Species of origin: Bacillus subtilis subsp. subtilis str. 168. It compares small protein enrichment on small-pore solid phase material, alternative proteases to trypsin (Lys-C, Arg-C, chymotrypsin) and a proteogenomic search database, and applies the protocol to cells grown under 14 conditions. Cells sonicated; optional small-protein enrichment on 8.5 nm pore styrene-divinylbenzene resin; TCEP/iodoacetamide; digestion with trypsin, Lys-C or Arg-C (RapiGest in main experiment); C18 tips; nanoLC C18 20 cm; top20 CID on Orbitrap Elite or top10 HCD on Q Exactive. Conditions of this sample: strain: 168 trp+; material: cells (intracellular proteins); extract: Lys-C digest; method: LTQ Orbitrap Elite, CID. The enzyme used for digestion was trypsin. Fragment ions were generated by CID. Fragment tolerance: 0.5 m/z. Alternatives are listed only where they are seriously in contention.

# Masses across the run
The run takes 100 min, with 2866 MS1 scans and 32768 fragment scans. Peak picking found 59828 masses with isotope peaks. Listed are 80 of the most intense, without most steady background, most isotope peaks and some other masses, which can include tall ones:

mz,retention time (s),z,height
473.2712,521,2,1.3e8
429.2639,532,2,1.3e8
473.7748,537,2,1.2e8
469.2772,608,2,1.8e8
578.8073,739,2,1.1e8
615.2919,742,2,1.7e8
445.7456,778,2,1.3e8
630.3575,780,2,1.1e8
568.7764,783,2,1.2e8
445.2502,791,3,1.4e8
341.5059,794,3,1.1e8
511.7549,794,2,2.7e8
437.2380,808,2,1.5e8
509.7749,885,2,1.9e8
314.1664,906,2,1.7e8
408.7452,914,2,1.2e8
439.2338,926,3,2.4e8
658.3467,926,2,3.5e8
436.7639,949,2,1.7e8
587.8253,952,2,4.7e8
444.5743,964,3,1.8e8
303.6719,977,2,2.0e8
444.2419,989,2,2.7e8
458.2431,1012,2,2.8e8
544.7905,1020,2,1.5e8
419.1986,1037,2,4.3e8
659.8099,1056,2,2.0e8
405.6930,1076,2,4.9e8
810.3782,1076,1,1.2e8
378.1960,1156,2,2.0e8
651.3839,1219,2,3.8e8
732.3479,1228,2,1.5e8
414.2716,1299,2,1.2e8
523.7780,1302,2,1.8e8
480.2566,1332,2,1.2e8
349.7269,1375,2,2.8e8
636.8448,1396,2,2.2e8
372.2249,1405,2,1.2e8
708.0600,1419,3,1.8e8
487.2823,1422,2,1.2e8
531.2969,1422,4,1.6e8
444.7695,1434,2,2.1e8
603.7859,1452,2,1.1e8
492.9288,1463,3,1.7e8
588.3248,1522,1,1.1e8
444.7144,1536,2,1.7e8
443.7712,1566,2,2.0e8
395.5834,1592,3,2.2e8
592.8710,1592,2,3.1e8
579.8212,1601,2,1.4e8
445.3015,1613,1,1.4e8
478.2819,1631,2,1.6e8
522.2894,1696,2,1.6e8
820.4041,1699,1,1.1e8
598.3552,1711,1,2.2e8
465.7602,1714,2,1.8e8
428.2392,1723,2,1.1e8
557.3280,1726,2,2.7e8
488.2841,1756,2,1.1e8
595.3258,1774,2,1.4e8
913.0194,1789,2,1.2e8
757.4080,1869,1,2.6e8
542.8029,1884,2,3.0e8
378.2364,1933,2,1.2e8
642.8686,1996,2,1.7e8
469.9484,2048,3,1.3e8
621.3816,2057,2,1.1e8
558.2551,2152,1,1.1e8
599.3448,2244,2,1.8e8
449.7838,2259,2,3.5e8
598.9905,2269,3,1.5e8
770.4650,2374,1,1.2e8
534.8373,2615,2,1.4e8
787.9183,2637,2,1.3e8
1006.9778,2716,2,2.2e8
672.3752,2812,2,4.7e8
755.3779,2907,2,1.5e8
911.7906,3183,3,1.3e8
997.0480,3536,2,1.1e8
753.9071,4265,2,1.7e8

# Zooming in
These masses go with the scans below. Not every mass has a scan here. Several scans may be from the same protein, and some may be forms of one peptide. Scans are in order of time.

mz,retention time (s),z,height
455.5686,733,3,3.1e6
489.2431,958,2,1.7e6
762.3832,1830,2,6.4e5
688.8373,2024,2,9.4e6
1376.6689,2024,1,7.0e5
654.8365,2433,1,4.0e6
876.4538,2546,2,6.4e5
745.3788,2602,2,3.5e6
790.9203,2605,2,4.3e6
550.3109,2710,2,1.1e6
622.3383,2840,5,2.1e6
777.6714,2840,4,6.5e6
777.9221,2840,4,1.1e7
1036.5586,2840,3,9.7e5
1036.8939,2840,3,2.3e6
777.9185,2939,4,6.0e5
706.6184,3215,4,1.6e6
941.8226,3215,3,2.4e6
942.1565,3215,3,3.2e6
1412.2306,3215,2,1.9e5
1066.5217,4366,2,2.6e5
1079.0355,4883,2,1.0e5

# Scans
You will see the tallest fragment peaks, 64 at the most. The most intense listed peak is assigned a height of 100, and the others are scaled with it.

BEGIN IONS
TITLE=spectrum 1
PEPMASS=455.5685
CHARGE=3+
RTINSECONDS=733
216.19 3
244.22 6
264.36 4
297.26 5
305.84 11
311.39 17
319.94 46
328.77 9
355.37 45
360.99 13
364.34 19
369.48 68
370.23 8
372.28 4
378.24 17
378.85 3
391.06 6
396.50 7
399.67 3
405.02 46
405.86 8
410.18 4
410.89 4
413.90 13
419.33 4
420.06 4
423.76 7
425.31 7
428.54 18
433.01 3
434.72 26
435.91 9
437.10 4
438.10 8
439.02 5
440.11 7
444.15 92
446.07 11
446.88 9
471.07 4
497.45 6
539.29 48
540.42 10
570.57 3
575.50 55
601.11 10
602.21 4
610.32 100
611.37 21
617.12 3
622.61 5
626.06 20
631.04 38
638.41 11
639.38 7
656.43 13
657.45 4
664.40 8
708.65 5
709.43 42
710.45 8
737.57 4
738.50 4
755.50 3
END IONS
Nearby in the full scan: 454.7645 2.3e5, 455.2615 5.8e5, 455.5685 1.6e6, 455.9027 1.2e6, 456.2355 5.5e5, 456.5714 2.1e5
ID: NTRVGQVANYDK
Conf.: 0.99
Source protein: DNA-directed RNA polymerase subunit alpha (rpoA, P20429)
Marked peaks:
mz,ion
216.19,b2
244.22,y2-H2O
305.84,y5²⁺
319.94,b6-H2O²⁺
328.77,b6²⁺
355.37,y6²⁺
369.48,b7-H2O²⁺
372.28,b3
405.02,b8-H2O²⁺
413.90,b8²⁺
419.33,y7²⁺
425.31,y3
497.45,y9²⁺
539.29,y4
540.42,y4 iso1
575.50,y10²⁺
610.32,y5
611.37,y5 iso1
626.06,y11²⁺
638.41,b6-H2O
656.43,b6
657.45,b6 iso1
709.43,y6
710.45,y6 iso1
755.50,b7

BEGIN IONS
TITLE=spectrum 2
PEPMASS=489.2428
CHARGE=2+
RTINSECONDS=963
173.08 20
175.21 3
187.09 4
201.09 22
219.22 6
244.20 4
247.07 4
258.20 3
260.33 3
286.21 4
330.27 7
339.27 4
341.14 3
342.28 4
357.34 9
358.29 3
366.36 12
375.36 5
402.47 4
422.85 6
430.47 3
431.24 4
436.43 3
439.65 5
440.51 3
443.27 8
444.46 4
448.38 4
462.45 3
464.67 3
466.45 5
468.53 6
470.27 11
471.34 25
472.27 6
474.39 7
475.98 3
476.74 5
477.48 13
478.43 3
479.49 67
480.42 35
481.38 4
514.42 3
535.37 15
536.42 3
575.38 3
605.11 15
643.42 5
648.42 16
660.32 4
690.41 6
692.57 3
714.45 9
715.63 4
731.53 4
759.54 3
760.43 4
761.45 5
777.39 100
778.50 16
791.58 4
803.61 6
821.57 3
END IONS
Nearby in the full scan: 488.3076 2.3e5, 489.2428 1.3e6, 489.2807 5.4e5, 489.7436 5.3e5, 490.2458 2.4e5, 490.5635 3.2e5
ID: TVEISDDAK
Conf.: 0.98
Source protein: DNA-directed RNA polymerase subunit alpha (rpoA, P20429)
Marked peaks:
mz,ion
173.08,a2
201.09,b2
330.27,b3
431.24,y4-NH3
443.27,b4
535.37,y5
536.42,y5 iso1
648.42,y6
777.39,y7
778.50,y7 iso1

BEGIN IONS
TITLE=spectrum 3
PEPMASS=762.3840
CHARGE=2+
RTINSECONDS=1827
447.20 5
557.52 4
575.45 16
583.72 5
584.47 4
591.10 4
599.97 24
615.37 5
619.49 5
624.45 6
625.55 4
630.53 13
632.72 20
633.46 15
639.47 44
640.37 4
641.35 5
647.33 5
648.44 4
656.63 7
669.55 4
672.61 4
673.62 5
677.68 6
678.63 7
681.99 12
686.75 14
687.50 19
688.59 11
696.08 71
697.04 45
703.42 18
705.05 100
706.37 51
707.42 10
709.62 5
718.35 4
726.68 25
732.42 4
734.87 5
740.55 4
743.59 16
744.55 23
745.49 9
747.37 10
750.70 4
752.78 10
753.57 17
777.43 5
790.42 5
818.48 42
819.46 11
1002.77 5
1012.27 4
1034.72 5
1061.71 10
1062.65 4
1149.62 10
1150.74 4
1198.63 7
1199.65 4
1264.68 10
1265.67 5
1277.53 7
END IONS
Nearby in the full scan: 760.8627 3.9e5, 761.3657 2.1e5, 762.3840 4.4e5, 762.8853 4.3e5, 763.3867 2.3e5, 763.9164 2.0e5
ID: DPIHRQAPSFDQL
Conf.: 0.99
Source protein: ATP synthase subunit beta (atpD, P37809)
Marked peaks:
mz,ion
575.45,b10²⁺
599.97,y10²⁺
619.49,b5
696.08,y12-H2O²⁺
705.05,y12²⁺
706.37,y6
707.42,y6 iso1
747.37,b6
753.57,p-H2O²⁺
777.43,y7
818.48,b7
819.46,b7 iso1
1061.71,y9
1062.65,y9 iso1
1149.62,b10
1150.74,b10 iso1
1198.63,y10
1199.65,y10 iso1
1264.68,b11
1265.67,b11 iso1

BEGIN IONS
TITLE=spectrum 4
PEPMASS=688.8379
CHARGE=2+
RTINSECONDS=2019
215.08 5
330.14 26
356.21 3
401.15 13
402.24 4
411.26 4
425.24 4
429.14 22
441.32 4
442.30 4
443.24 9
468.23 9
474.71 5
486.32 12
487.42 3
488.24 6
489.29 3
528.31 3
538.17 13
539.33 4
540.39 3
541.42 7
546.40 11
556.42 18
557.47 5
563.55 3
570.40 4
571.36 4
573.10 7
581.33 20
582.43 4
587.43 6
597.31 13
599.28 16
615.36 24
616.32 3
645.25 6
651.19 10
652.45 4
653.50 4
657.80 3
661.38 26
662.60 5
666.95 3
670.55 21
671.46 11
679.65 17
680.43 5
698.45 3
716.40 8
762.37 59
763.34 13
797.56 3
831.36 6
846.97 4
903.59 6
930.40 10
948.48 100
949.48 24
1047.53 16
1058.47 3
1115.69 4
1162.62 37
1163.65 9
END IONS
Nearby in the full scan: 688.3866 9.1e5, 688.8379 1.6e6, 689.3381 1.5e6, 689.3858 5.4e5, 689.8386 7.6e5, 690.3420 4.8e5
ID: TLDVWTDGSTGPK
Conf.: 0.99
Source protein: DNA-directed RNA polymerase subunit alpha (rpoA, P20429)
Marked peaks:
mz,ion
215.08,b2
330.14,b3
402.24,y4
411.26,b4-H2O
429.14,b4
474.71,y9²⁺
489.29,y5
528.31,y6-H2O
546.40,y6
587.43,a5
597.31,b5-H2O
615.36,b5
616.32,b5 iso1
661.38,y7
679.65,p-H2O²⁺
698.45,b6-H2O
716.40,b6
762.37,y8
763.34,y8 iso1
831.36,b7
930.40,y9-H2O
948.48,y9
949.48,y9 iso1
1047.53,y10
1058.47,b10-H2O
1162.62,y11
1163.65,y11 iso1

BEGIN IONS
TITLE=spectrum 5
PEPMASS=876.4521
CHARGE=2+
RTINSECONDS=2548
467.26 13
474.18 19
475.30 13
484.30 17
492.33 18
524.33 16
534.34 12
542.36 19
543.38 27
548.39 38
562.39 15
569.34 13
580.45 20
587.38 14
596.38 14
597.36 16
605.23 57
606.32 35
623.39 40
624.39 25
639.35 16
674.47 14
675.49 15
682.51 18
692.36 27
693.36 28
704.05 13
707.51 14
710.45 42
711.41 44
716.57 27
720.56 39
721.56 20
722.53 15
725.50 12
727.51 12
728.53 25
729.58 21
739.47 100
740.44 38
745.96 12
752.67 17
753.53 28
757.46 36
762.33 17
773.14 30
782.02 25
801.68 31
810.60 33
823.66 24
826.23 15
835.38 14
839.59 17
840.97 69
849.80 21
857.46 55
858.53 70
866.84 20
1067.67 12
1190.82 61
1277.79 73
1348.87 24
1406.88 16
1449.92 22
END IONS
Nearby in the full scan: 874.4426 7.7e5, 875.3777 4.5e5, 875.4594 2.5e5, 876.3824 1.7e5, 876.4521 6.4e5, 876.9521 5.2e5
ID: FVVEPLERGYGTTLGN
Conf.: 0.99
Source protein: DNA-directed RNA polymerase subunit alpha (rpoA, P20429)
Marked peaks:
mz,ion
534.34,y10²⁺
562.39,y6
704.05,y13²⁺
707.51,y7-H2O
725.50,y7
753.53,y14²⁺
810.60,b15²⁺
1067.67,y10
1190.82,b10
1277.79,y12
1348.87,b12
1406.88,y13
1449.92,b13

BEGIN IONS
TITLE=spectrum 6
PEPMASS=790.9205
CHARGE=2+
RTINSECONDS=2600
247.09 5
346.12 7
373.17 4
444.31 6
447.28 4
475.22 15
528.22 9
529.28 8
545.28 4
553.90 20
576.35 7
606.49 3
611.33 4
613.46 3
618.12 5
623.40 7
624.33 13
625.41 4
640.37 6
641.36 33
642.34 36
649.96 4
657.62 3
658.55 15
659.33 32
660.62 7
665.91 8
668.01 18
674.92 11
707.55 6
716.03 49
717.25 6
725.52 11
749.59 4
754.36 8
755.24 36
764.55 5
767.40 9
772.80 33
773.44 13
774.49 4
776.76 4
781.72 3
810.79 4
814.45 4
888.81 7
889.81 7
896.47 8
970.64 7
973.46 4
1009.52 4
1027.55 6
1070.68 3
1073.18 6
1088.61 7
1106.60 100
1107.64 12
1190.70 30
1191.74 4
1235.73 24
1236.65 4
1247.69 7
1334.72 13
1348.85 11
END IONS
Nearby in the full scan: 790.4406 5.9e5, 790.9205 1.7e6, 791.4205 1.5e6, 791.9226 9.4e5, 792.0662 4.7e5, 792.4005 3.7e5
Compared with scan 5, this peptide measures about 171.06 Da lighter. Recurring here: scan 5's b10 and b12. Moved by the same mass, divided by the ion's charge: that scan's b15²⁺ to 725.52 (b13²⁺ here), y10 to 896.47 (y8 here), y12 to 1106.60 (y10 here), y13 to 1235.73 (y11 here), y14²⁺ to 668.01 (y12²⁺ here).
ID: FVVEPLERGYGTTL
Conf.: 0.99
Source protein: DNA-directed RNA polymerase subunit alpha (rpoA, P20429)
Marked peaks:
mz,ion
247.09,b2
346.12,b3
373.17,y4-H2O
447.28,a4
475.22,b4
553.90,y10²⁺
611.33,y6
624.33,b11²⁺
668.01,y12²⁺
674.92,b12²⁺
725.52,b13²⁺
767.40,y7
814.45,b7
896.47,y8
970.64,b8
1027.55,b9
1088.61,y10-H2O
1106.60,y10
1107.64,y10 iso1
1190.70,b10
1191.74,b10 iso1
1235.73,y11
1236.65,y11 iso1
1247.69,b11
1334.72,y12
1348.85,b12

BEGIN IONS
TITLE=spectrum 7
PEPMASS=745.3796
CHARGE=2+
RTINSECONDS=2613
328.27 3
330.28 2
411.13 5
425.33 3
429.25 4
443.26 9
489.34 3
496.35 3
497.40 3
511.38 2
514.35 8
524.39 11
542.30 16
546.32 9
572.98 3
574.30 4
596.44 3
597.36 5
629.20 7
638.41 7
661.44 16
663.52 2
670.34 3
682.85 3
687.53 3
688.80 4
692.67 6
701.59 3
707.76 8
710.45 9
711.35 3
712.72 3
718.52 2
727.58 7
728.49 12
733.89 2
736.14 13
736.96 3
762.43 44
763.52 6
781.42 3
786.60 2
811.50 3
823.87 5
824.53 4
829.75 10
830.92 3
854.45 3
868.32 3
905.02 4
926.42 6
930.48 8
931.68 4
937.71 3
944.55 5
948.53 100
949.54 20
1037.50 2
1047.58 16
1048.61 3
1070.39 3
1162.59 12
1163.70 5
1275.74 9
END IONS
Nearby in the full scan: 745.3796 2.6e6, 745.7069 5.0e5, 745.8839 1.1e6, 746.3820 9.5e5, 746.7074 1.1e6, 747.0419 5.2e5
Compared with scan 4, this peptide measures about 113.08 Da heavier. The peaks in common include scan 4's y5, y6, y7, y8, y9, y10 and y11. Shifted by that mass: that scan's b2 to 328.27 (b3 here), b3 to 443.26 (b4 here), b4 to 542.30 (b5 here), b5 to 728.49 (b6 here), b7 to 944.55 (b8 here).
ID: LTLDVWTDGSTGPK
Conf.: 0.99
Source protein: DNA-directed RNA polymerase subunit alpha (rpoA, P20429)
Marked peaks:
mz,ion
328.27,b3
425.33,b4-H2O
443.26,b4
489.34,y5
514.35,a5
524.39,b5-H2O
542.30,b5
546.32,y6
638.41,y12²⁺
661.44,y7
710.45,b6-H2O
711.35,b6-H2O iso1
728.49,b6
762.43,y8
763.52,y8 iso1
811.50,b7-H2O
930.48,y9-H2O
944.55,b8
948.53,y9
949.54,y9 iso1
1047.58,y10
1048.61,y10 iso1
1162.59,y11
1163.70,y11 iso1
1275.74,y12

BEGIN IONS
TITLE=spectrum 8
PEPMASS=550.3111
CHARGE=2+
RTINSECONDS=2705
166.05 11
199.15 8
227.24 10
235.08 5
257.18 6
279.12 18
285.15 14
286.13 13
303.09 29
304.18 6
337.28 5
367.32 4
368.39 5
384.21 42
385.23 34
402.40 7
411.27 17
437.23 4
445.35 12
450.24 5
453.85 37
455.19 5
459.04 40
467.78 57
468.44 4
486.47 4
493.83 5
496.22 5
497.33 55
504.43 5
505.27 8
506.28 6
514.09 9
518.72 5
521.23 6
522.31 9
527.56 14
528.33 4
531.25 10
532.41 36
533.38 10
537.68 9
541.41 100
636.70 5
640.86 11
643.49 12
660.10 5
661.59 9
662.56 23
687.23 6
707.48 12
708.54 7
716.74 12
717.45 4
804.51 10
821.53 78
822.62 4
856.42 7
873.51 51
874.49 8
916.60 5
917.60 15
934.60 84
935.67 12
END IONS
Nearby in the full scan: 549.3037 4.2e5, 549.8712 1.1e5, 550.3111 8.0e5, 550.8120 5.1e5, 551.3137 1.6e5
ID: ILTEHLNIF
Conf.: 0.99
Source protein: DNA-directed RNA polymerase subunit alpha (rpoA, P20429)
Marked peaks:
mz,ion
166.05,y1
199.15,a2
227.24,b2
279.12,y2
411.27,b7²⁺
467.78,b8²⁺
493.83,y8²⁺
541.41,p-H2O²⁺
643.49,y5
707.48,b6
708.54,b6 iso1
804.51,b7-NH3
821.53,b7
822.62,b7 iso1
856.42,y7-NH3
873.51,y7
874.49,y7 iso1
916.60,b8-H2O
917.60,b8-NH3
934.60,b8
935.67,b8 iso1

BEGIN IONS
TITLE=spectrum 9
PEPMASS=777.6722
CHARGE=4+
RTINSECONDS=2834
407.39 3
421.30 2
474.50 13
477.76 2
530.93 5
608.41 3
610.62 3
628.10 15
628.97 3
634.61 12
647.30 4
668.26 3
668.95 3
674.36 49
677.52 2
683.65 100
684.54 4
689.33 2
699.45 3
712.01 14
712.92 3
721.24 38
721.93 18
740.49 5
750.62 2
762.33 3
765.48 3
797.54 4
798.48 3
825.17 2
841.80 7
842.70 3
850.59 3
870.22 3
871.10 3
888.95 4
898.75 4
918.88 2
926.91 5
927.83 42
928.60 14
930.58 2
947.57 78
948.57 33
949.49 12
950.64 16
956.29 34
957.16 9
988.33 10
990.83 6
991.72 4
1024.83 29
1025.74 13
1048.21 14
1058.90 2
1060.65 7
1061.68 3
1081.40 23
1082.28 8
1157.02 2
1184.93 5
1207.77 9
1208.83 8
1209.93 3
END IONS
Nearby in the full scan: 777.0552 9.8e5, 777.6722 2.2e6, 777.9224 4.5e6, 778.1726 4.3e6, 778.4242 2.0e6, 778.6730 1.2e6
ID: GRVSQVLGPVVDVRFEDGHLPEIYNAIK
Conf.: 0.99
Source protein: ATP synthase subunit beta (atpD, P37809)
Marked peaks:
mz,ion
474.50,y8²⁺
608.41,y5
628.10,y11²⁺
634.61,y16³⁺
683.65,b19³⁺
721.24,y6 or b20³⁺
740.49,b7
797.54,b8
798.48,b8 iso1
850.59,y7
870.22,b16²⁺
927.83,b17²⁺
930.58,y8-NH3
947.57,y8
948.57,y8 iso1
950.64,b26³⁺ or y16²⁺
956.29,b18²⁺
988.33,b27³⁺
1024.83,b19²⁺
1060.65,y9
1061.68,y9 iso1
1081.40,b20²⁺
1207.77,b12
1208.83,b12 iso1

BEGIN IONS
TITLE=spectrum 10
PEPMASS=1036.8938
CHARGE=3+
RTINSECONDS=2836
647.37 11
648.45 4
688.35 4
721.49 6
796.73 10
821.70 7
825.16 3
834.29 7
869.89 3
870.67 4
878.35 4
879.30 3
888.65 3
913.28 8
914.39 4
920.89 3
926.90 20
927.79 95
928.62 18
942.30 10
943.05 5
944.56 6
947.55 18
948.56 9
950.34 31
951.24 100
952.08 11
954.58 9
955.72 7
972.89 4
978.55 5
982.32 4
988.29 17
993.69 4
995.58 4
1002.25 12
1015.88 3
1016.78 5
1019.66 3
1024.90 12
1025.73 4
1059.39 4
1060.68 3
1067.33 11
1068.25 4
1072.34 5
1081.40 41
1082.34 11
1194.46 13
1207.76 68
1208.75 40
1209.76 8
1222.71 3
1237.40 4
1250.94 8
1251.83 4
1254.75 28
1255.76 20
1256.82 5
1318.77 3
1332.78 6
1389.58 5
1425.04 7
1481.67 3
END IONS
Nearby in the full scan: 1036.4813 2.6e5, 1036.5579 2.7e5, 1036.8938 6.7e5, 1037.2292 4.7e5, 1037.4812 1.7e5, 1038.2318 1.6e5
ID: GRVSQVLGPVVDVRFEDGHLPEIYNAIK as its M+1 isotope
Conf.: 0.75
Next best: GRVSQ[Deamidated]VLGPVVDVRFEDGHLPEIYNAIK (confidence 0.10)
The extra dalton could be deamidation or an isotope peak.
Source protein: ATP synthase subunit beta (atpD, P37809), if the peptide is right
Marked peaks, assuming the first:
mz,ion
721.49,y6
796.73,b15-H2O²⁺ or b22³⁺
927.79,b17²⁺
942.30,y16-H2O²⁺
947.55,y8
948.56,y8 iso1
950.34,b26³⁺
951.24,y16²⁺
988.29,b27³⁺
993.69,b10
1024.90,b19²⁺
1060.68,y9
1081.40,b20²⁺
1194.46,b22²⁺
1207.76,b12
1208.75,b12 iso1
1250.94,b23²⁺
1254.75,y11
1255.76,y11 iso1
1425.04,b26²⁺

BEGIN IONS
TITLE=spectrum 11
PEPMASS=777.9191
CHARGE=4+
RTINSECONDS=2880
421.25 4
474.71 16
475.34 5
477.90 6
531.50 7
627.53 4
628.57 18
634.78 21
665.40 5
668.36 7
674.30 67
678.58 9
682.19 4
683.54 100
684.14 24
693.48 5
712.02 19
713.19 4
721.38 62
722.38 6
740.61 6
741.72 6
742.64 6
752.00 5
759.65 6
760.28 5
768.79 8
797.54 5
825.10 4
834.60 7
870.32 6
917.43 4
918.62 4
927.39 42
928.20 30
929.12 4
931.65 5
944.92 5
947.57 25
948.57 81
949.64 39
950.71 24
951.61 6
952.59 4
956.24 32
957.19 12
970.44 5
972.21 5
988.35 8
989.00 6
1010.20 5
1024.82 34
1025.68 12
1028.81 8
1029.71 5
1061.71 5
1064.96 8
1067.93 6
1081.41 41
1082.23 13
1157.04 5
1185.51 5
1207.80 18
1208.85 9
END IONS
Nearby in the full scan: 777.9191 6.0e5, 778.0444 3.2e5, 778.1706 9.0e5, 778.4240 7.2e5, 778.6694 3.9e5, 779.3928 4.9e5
Relative to scan 9, this peptide measures about 0.99 Da heavier. Shared peaks include that scan's b17²⁺, b18²⁺, b19²⁺, b19³⁺, b20²⁺, y8²⁺, y11²⁺ and y16³⁺.
ID: GRVSQVLGPVVDVRFEDGHLPEIYN[Deamidated]AIK
Conf.: 0.75
Source protein: ATP synthase subunit beta (atpD, P37809), if the peptide is right
Marked peaks:
mz,ion
474.71,y8²⁺
627.53,b6
628.57,y11²⁺
634.78,y16³⁺
683.54,b19³⁺
721.38,b20³⁺
740.61,b7
797.54,b8
927.39,b17²⁺
948.57,y8
949.64,y8 iso1
956.24,b18²⁺
1024.82,b19²⁺
1061.71,y9
1081.41,b20²⁺
1207.80,b12
1208.85,b12 iso1

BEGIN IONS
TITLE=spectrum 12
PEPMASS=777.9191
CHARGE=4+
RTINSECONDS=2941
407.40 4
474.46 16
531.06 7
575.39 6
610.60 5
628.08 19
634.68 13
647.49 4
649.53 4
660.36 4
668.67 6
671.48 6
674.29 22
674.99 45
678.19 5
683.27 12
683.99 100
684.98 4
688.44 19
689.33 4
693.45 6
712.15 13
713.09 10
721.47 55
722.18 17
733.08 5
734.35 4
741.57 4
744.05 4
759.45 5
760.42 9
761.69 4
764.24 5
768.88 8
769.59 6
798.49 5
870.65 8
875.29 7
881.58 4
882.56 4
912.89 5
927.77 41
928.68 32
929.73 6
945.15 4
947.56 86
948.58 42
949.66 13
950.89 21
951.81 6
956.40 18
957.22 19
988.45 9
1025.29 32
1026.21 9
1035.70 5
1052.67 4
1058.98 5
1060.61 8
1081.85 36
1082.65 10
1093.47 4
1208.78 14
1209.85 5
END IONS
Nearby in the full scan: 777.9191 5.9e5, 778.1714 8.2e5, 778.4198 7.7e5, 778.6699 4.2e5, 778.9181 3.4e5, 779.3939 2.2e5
Compared with scan 9, this peptide measures about 0.99 Da heavier. Recurring here: scan 9's b19²⁺, b19³⁺, b20²⁺, b27³⁺, y8, y8²⁺, y9 and y16³⁺.
ID: GRVSQ[Deamidated]VLGPVVDVRFEDGHLPEIYNAIK
Conf.: 0.80
Source protein: ATP synthase subunit beta (atpD, P37809), if the peptide is right
Marked peaks:
mz,ion
474.46,y8²⁺
634.68,y16³⁺
683.99,b19³⁺
721.47,y6
741.57,b7
798.49,b8
870.65,b16²⁺
927.77,b17²⁺
947.56,y8
948.58,y8 iso1
950.89,y16²⁺ or b26³⁺
956.40,b18²⁺
988.45,b27³⁺
1025.29,b19²⁺
1060.61,y9
1081.85,b20²⁺
1208.78,b12
1209.85,b12 iso1

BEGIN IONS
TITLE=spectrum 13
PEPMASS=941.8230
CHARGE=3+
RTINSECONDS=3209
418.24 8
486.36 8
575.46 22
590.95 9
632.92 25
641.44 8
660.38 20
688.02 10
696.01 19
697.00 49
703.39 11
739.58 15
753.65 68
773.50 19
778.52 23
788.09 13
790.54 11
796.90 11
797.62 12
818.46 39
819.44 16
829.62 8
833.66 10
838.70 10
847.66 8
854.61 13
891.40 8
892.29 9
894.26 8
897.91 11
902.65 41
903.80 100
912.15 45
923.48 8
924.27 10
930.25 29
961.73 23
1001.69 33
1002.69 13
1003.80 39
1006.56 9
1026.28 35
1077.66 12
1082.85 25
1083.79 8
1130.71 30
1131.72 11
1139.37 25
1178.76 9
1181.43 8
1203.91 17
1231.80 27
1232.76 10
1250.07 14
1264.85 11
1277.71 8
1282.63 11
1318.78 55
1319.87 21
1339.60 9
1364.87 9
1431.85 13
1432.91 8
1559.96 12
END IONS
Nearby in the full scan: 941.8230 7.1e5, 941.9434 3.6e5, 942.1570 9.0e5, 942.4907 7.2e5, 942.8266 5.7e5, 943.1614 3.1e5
Compared with scan 3, the neutral mass is about 1299.69 Da heavier. Recurring here: scan 3's b7 and b10²⁺. Shifted by that mass, divided by the ion's charge: scan 3's y10²⁺ to 1250.07 (y22²⁺ here).
ID: DPIHRQAPSFDQLSTEVEILETGIK
Conf.: 0.99
Source protein: ATP synthase subunit beta (atpD, P37809)
Marked peaks:
mz,ion
418.24,y4
575.46,b10²⁺
632.92,b11²⁺
688.02,b12-H2O²⁺
697.00,b12²⁺
753.65,b13²⁺
773.50,y7
788.09,b14-H2O²⁺ or y21³⁺
790.54,a7
818.46,b7
819.44,b7 iso1
833.66,y22³⁺
847.66,b15²⁺
902.65,y8
903.80,y24³⁺
912.15,b16²⁺
961.73,b17²⁺
1001.69,y9
1002.69,y9 iso1
1003.80,y18²⁺
1026.28,b18²⁺
1082.85,b19²⁺
1130.71,y10
1131.72,y10 iso1
1139.37,b20²⁺
1181.43,y21²⁺
1203.91,b21²⁺
1231.80,y11
1232.76,y11 iso1
1250.07,y22²⁺
1282.63,b23²⁺
1318.78,y12
1319.87,y12 iso1
1431.85,y13
1432.91,y13 iso1
1559.96,y14

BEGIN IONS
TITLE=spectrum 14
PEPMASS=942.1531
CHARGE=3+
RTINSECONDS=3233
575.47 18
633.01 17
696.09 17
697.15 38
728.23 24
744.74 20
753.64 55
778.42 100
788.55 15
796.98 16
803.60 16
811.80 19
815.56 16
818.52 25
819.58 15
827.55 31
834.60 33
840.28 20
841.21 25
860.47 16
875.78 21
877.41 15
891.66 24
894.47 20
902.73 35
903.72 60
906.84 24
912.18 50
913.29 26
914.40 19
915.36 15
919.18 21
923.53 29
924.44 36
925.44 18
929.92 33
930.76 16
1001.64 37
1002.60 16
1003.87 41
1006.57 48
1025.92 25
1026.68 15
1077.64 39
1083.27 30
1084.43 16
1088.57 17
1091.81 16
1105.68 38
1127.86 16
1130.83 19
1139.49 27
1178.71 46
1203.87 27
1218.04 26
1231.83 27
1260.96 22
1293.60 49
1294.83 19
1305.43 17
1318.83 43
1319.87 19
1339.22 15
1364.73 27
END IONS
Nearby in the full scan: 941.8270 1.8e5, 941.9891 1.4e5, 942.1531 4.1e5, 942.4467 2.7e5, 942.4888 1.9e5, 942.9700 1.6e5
ID: DPIHRQAPSFDQLSTEVEILETGIK as its M+1 isotope
Conf.: 0.75
Next best: DPIHRQAPSFDQ[Deamidated]LSTEVEILETGIK (confidence 0.10)
The extra dalton could be deamidation or an isotope peak.
Source protein: ATP synthase subunit beta (atpD, P37809)
Marked peaks, assuming the first:
mz,ion
575.47,b10²⁺
633.01,b11²⁺
697.15,b12²⁺
753.64,b13²⁺
796.98,b14²⁺
818.52,b7
819.58,b7 iso1
902.73,y8
1001.64,y9
1003.87,y18²⁺
1130.83,y10
1139.49,b20²⁺
1203.87,b21²⁺
1231.83,y11
1318.83,y12
1319.87,y12 iso1
1339.22,b24²⁺

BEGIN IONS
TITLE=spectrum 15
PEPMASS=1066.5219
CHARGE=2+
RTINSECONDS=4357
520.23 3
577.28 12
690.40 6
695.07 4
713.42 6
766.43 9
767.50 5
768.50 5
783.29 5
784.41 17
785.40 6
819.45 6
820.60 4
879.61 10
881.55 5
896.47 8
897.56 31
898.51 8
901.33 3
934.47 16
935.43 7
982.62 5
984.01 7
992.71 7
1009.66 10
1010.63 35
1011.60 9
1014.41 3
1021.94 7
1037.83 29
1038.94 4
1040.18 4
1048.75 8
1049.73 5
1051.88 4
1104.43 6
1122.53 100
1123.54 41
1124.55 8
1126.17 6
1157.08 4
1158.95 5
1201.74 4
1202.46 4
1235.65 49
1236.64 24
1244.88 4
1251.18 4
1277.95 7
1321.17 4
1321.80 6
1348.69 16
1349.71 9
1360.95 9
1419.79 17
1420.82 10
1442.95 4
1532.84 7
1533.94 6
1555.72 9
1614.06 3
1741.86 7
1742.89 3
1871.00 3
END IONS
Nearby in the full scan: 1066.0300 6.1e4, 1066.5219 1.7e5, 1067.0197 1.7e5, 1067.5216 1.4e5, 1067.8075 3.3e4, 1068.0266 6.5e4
ID: ELQ[Deamidated]DIIAILGMDELGEEDK
Conf.: 0.85
Source protein: ATP synthase subunit beta (atpD, P37809)
Marked peaks:
mz,ion
520.23,y4
577.28,y5
690.40,y6
713.42,b6
766.43,b7-H2O
784.41,b7
785.40,b7 iso1
819.45,y7
879.61,b8-H2O
897.56,b8
898.51,b8 iso1
934.47,y8
935.43,y8 iso1
982.62,a9
992.71,b9-H2O
1010.63,b9
1011.60,b9 iso1
1104.43,y10-H2O
1122.53,y10
1123.54,y10 iso1
1235.65,y11
1236.64,y11 iso1
1348.69,y12
1349.71,y12 iso1
1419.79,y13
1420.82,y13 iso1
1532.84,y14
1533.94,y14 iso1
1555.72,b14
1741.86,b16
1871.00,b17

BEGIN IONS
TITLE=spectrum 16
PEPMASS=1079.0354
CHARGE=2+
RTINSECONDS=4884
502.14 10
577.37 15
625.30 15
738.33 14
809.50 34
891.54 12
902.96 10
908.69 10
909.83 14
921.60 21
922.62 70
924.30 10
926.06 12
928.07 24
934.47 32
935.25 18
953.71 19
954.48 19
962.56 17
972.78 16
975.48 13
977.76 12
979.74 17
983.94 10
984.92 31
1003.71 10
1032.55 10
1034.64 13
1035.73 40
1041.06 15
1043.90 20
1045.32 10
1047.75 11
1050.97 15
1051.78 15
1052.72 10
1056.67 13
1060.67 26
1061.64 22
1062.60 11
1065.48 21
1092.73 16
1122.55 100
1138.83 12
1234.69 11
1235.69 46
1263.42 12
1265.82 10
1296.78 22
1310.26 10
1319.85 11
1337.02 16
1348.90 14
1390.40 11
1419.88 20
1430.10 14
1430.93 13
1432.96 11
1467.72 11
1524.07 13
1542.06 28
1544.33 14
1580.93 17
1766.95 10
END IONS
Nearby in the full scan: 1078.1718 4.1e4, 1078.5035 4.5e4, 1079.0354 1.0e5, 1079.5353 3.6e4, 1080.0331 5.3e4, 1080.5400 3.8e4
Relative to scan 15, the neutral mass is about 25.03 Da heavier. Shared peaks include that scan's y5, y8, y10, y11 and y13. Moved by the same mass: scan 15's b7 to 809.50, b8 to 922.62, b9 to 1035.73, b14 to 1580.93, b16 to 1766.95.
ID: [Delta:H(2)C(2)]-ELQDIIAILGMDELGEEDK
Conf.: 0.90
Source protein: ATP synthase subunit beta (atpD, P37809)
Marked peaks:
mz,ion
577.37,y5
625.30,b5
809.50,b7
922.62,b8
934.47,y8
1035.73,b9
1065.48,y9
1092.73,b10
1122.55,y10
1235.69,y11
1419.88,y13
1467.72,b13
1580.93,b14
1766.95,b16

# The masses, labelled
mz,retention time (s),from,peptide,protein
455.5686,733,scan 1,NTRVGQVANYDK,rpoA
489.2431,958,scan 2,TVEISDDAK,rpoA
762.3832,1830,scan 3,DPIHRQAPSFDQL,atpD
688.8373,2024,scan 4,TLDVWTDGSTGPK,rpoA
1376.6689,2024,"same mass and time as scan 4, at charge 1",TLDVWTDGSTGPK,rpoA
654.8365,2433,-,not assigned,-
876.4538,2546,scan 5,FVVEPLERGYGTTLGN,rpoA
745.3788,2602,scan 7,LTLDVWTDGSTGPK,rpoA
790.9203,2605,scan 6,FVVEPLERGYGTTL,rpoA
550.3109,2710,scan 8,ILTEHLNIF,rpoA
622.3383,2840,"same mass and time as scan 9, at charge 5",GRVSQVLGPVVDVRFEDGHLPEIYNAIK,atpD
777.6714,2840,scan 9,GRVSQVLGPVVDVRFEDGHLPEIYNAIK,atpD
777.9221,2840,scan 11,GRVSQVLGPVVDVRFEDGHLPEIYN[Deamidated]AIK (uncertain),"atpD, if the peptide is right"
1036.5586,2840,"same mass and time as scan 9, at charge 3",GRVSQVLGPVVDVRFEDGHLPEIYNAIK,atpD
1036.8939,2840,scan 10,GRVSQVLGPVVDVRFEDGHLPEIYNAIK as its M+1 isotope (uncertain),"atpD, if the peptide is right"
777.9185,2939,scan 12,GRVSQ[Deamidated]VLGPVVDVRFEDGHLPEIYNAIK (uncertain),"atpD, if the peptide is right"
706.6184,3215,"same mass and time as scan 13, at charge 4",DPIHRQAPSFDQLSTEVEILETGIK,atpD
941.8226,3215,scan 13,DPIHRQAPSFDQLSTEVEILETGIK,atpD
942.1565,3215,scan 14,DPIHRQAPSFDQLSTEVEILETGIK as its M+1 isotope (uncertain),atpD
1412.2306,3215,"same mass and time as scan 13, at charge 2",DPIHRQAPSFDQLSTEVEILETGIK,atpD
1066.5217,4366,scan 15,ELQ[Deamidated]DIIAILGMDELGEEDK,atpD
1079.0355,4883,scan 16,[Delta:H(2)C(2)]-ELQDIIAILGMDELGEEDK,atpD

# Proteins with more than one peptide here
- Scans 1, 2, 4, 5, 6, 7 and 8: 7 peptides of DNA-directed RNA polymerase subunit alpha (rpoA, P20429). These scans cover residues 11-19, 23-38, 182-207 and 216-224 of its 314 residues.
- Scans 3, 9, 13, 14, 15 and 16: 4 peptides of ATP synthase subunit beta (atpD, P37809). These scans cover residues 4-31, 116-140 and 379-397 of its 473 residues. Scans 10, 11 and 12 may belong here too.